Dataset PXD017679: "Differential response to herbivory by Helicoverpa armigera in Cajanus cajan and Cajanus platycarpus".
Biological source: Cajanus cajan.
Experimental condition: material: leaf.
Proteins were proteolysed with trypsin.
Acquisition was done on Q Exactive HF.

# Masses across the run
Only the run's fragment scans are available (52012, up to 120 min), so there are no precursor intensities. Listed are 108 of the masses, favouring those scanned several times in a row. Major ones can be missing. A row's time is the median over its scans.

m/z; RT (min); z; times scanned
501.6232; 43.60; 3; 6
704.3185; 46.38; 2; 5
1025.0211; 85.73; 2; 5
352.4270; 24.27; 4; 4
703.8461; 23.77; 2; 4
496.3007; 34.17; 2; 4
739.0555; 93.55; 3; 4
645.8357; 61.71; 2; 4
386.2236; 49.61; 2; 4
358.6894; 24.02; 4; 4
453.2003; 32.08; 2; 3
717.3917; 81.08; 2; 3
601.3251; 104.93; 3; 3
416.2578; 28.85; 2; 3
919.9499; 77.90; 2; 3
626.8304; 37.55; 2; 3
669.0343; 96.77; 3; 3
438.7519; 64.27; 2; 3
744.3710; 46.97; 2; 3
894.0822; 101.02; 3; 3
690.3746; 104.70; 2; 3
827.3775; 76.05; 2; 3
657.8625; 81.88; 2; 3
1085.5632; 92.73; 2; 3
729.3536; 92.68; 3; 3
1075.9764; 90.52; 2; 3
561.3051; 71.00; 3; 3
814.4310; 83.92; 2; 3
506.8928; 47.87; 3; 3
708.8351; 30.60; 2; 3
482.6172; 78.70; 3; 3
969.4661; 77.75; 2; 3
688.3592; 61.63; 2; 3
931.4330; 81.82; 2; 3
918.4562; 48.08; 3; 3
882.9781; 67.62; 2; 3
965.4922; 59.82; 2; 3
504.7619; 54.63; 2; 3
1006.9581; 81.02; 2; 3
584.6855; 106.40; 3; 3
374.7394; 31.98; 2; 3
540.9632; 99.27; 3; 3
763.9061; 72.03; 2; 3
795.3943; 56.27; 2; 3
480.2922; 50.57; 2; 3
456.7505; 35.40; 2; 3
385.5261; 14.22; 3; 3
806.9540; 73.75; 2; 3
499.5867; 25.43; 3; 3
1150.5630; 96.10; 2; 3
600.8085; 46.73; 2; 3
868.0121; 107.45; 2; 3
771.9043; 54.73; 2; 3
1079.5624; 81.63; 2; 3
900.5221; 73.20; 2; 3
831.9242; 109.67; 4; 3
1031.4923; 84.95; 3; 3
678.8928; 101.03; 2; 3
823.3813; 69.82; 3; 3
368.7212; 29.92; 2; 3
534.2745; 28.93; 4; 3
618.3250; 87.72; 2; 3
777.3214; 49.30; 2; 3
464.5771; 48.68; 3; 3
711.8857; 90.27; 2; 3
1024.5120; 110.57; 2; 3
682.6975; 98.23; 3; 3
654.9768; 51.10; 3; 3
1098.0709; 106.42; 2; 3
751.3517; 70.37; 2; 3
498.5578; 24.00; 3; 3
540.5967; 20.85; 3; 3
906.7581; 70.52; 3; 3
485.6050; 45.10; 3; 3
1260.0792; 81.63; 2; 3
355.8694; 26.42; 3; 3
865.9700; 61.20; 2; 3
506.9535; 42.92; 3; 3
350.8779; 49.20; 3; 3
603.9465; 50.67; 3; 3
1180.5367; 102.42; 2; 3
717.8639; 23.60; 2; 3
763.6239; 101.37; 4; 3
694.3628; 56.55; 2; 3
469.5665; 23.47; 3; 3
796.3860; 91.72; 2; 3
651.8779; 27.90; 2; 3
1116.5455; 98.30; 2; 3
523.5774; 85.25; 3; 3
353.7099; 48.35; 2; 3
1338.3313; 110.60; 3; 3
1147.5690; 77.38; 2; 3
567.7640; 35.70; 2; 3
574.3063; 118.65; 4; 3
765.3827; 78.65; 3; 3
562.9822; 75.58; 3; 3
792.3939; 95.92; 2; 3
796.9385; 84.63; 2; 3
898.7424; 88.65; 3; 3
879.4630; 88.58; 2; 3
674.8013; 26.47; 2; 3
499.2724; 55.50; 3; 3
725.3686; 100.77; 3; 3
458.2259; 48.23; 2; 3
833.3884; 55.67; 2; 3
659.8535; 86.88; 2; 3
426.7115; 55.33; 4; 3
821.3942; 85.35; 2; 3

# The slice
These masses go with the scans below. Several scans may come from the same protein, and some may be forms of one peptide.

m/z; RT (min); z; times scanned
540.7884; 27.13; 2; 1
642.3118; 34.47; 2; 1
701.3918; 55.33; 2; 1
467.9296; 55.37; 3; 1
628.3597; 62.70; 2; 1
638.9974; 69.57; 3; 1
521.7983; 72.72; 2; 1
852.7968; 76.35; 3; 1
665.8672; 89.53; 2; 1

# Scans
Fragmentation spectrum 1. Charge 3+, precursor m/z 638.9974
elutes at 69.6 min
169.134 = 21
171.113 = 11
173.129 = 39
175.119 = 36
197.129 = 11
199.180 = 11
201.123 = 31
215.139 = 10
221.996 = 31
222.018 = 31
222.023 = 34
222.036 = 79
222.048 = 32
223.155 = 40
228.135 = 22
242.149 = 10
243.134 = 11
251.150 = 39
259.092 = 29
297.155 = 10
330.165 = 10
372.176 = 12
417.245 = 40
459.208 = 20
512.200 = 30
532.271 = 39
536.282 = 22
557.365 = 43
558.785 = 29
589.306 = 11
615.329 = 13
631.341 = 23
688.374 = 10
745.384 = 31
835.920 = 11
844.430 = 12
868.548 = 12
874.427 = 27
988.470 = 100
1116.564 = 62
Ions assigned:
mz,ion
175.119,y1
417.245,y3
532.271,y4
631.341,y5
745.384,y6
874.427,y7
988.470,y8
1116.564,y9
558.785,y9^2
615.329,y10^2
844.430,y14^2
228.135,b3
835.920,y14-17^2
297.155,b4-18
171.113,internal GI
173.129,internal IS-28
201.123,internal IS
215.139,internal LE-28
243.134,internal LE
259.092,internal EE
330.165,internal SLE
372.176,internal LEE
459.208,internal SLEE
Leading candidate: GGISLEEIKNENVDLER (0.99)

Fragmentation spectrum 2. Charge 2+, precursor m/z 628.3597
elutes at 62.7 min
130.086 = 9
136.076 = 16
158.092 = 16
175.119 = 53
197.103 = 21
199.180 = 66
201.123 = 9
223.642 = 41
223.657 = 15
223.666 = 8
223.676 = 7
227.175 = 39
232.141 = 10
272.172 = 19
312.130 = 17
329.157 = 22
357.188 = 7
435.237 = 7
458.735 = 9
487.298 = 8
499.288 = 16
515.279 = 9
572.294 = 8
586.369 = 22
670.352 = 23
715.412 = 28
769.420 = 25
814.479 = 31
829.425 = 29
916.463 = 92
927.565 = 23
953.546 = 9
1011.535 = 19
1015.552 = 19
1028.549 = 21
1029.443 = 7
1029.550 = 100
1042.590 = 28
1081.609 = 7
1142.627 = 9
Ions assigned:
mz,ion
175.119,y1
232.141,y2
487.298,y5
586.369,y6
715.412,y7
814.479,y8
927.565,y9
1042.590,y10
329.157,b3
670.352,b6
769.420,b7
953.546,b9
1081.609,b11
158.092,y1-17
357.188,y4-17
197.103,b2-17
312.130,b3-17
Leading candidate: GRDIVEVIAAGR (0.99)

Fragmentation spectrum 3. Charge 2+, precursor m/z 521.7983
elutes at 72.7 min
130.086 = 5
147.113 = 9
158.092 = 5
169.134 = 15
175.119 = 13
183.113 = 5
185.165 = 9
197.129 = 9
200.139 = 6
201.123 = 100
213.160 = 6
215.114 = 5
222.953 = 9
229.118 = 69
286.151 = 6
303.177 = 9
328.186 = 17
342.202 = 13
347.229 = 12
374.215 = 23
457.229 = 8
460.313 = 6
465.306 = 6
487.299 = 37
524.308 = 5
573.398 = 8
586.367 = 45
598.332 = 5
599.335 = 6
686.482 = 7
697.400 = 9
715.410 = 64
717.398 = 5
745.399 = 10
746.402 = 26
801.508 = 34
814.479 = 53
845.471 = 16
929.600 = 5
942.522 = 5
Compared with scan 2, the neutral mass is about 213.12 Da lighter. Shared peaks include that scan's y1, y5, y6, y7 and y8. Shifted by that mass: that scan's b6 to 457.229 (b4 here).
Ions assigned:
mz,ion
175.119,y1
303.177,y3
374.215,y4
487.299,y5
586.367,y6
715.410,y7
814.479,y8
229.118,b2
328.186,b3
457.229,b4
158.092,y1-17
215.114,y2-17
286.151,y3-17
697.400,y7-18
201.123,a2
185.165,internal IV-28
213.160,internal IV
342.202,internal IVE
Leading candidate: DIVEVIAAGR (0.99)

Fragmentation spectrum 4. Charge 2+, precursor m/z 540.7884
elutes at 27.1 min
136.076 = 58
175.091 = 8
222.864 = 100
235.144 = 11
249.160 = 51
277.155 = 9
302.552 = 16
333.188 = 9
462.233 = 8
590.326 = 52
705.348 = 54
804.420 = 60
Ions assigned:
mz,ion
333.188,y3
462.233,y4
590.326,y5
705.348,y6
804.420,y7
277.155,b2
249.160,a2
136.076,immonium Y
Leading candidate: LYVDKETGR (0.99)

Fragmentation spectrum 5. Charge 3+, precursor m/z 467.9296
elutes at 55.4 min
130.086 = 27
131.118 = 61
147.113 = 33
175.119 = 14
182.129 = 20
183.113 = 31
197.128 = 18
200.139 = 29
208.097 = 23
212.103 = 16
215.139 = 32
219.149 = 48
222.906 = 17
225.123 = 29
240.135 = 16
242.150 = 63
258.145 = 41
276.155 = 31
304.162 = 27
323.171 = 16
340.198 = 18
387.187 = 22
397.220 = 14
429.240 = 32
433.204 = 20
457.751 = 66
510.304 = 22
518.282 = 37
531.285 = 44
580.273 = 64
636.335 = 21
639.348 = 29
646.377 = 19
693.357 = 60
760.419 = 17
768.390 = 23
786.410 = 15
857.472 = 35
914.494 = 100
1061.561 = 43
Ions assigned:
mz,ion
147.113,y1
276.155,y2
518.282,y4
646.377,y5
760.419,y6
857.472,y7
429.240,y7^2
914.494,y8
457.751,y8^2
1061.561,y9
531.285,y9^2
242.150,b2
130.086,y1-17
258.145,y2-18
387.187,y3-18
636.335,y11-17^2
225.123,b2-17
212.103,internal PN
340.198,internal PNK
397.220,internal GPNK
Leading candidate: LQVFGPNKLEEK (0.99)

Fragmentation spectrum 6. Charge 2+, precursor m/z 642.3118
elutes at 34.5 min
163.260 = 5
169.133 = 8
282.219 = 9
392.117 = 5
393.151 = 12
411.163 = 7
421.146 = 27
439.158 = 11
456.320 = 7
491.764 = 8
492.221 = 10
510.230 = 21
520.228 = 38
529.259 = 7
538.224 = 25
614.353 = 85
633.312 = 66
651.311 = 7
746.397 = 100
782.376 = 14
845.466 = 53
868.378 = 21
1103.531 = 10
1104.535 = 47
Ions assigned: no ion series assigned
Leading candidate: none found

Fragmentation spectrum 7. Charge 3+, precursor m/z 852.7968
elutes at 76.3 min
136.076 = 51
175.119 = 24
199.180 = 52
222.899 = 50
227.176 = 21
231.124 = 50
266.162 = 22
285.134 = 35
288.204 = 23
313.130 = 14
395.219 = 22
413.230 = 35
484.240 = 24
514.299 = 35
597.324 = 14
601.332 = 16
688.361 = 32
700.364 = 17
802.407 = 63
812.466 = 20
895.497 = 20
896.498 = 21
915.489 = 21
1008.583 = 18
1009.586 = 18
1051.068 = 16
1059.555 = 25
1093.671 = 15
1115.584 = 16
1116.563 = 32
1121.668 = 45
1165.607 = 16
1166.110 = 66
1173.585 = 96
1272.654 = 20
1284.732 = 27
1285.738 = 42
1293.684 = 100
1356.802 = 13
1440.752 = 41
Ions assigned:
mz,ion
175.119,y1
288.204,y2
514.299,y4
601.332,y5
688.361,y6
802.407,y7
915.489,y8
1116.563,y11
1173.585,y12
1272.654,y13
1165.607,y22^2
227.176,b2
812.466,b7
1008.583,b9
1121.668,b10
1284.732,b11
199.180,a2
1093.671,a10
136.076,immonium Y
1009.586,b9 M+1
1285.738,b11 M+1
Leading candidate: LITEAQRPVLYVGGGSLNSSPELR (0.99)

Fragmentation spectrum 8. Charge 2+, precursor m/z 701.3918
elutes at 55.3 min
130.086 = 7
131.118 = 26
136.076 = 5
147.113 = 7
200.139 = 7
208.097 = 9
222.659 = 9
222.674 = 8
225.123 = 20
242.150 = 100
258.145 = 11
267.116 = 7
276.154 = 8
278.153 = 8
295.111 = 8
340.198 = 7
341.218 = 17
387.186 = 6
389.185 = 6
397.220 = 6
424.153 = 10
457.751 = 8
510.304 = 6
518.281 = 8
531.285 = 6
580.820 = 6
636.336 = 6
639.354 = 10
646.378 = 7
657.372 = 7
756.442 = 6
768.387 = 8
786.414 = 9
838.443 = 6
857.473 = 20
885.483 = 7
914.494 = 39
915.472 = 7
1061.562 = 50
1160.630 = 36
The same neutral mass as scan 5, at another charge and at about the same time. The peaks in common include scan 5's y2, y4, y5, y7, y8, y8^2, y9 and y9^2.
Ions assigned:
mz,ion
147.113,y1
276.154,y2
518.281,y4
646.378,y5
857.473,y7
914.494,y8
457.751,y8^2
1061.562,y9
531.285,y9^2
1160.630,y10
580.820,y10^2
242.150,b2
341.218,b3
130.086,y1-17
258.145,y2-18
387.186,y3-18
636.336,y11-17^2
225.123,b2-17
340.198,internal PNK
397.220,internal GPNK
Leading candidate: LQVFGPNKLEEK (0.99)

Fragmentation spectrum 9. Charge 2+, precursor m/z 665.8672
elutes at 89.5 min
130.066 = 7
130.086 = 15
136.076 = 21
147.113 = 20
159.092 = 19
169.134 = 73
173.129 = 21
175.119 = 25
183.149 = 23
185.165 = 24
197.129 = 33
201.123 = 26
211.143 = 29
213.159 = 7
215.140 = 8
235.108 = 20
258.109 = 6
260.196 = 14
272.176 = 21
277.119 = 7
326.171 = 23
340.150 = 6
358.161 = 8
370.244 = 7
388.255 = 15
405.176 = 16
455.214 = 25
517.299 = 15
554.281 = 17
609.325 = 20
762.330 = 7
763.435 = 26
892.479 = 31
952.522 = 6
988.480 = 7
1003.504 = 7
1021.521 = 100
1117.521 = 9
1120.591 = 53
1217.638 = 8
Ions assigned:
mz,ion
147.113,y1
260.196,y2
388.255,y3
517.299,y4
763.435,y6
892.479,y7
1021.521,y8
1120.591,y9
1217.638,y10
609.325,y10^2
211.143,b2
130.086,y1-17
370.244,y3-18
1003.504,y8-18
183.149,a2
169.134,internal PV-28
197.129,internal PV
258.109,internal EQ
277.119,internal FE
326.171,internal PVE
340.150,internal VEE-18
358.161,internal VEE
405.176,internal FEQ
455.214,internal PVEE
554.281,internal PVEEV
Leading candidate: IPVEEVFEQLK (0.99)

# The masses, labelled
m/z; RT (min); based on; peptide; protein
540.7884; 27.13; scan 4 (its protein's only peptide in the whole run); LYVDKETGR; HIV Tat-specific factor 1 isogeny (A0A151U5M3) (rests on one peptide)
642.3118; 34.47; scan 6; unlabelled; -
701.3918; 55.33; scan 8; LQVFGPNKLEEK; Plasma membrane ATPase (A0A151SR02)
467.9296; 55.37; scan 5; LQVFGPNKLEEK; Plasma membrane ATPase (A0A151SR02)
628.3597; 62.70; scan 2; GRDIVEVIAAGR; 60S acidic ribosomal protein P2B (A0A151U3E9)
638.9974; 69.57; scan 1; GGISLEEIKNENVDLER; Plasma membrane ATPase (A0A151SR02)
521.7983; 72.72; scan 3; DIVEVIAAGR; 60S acidic ribosomal protein P2B (A0A151U3E9)
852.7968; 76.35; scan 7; LITEAQRPVLYVGGGSLNSSPELR; Acetolactate synthase (A0A151TRA6)
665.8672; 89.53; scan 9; IPVEEVFEQLK; Plasma membrane ATPase (A0A151SR02)

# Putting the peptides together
- Scans 1, 5, 8 and 9: 3 peptides of Plasma membrane ATPase (KK1_003481, A0A151SR02). These scans cover residues 2-29 and 44-55 of its 842 residues.
- Scans 2 and 3: 2 peptides of 60S acidic ribosomal protein P2B (KK1_006477, A0A151U3E9). These scans cover residues 48-59 of its 120 residues.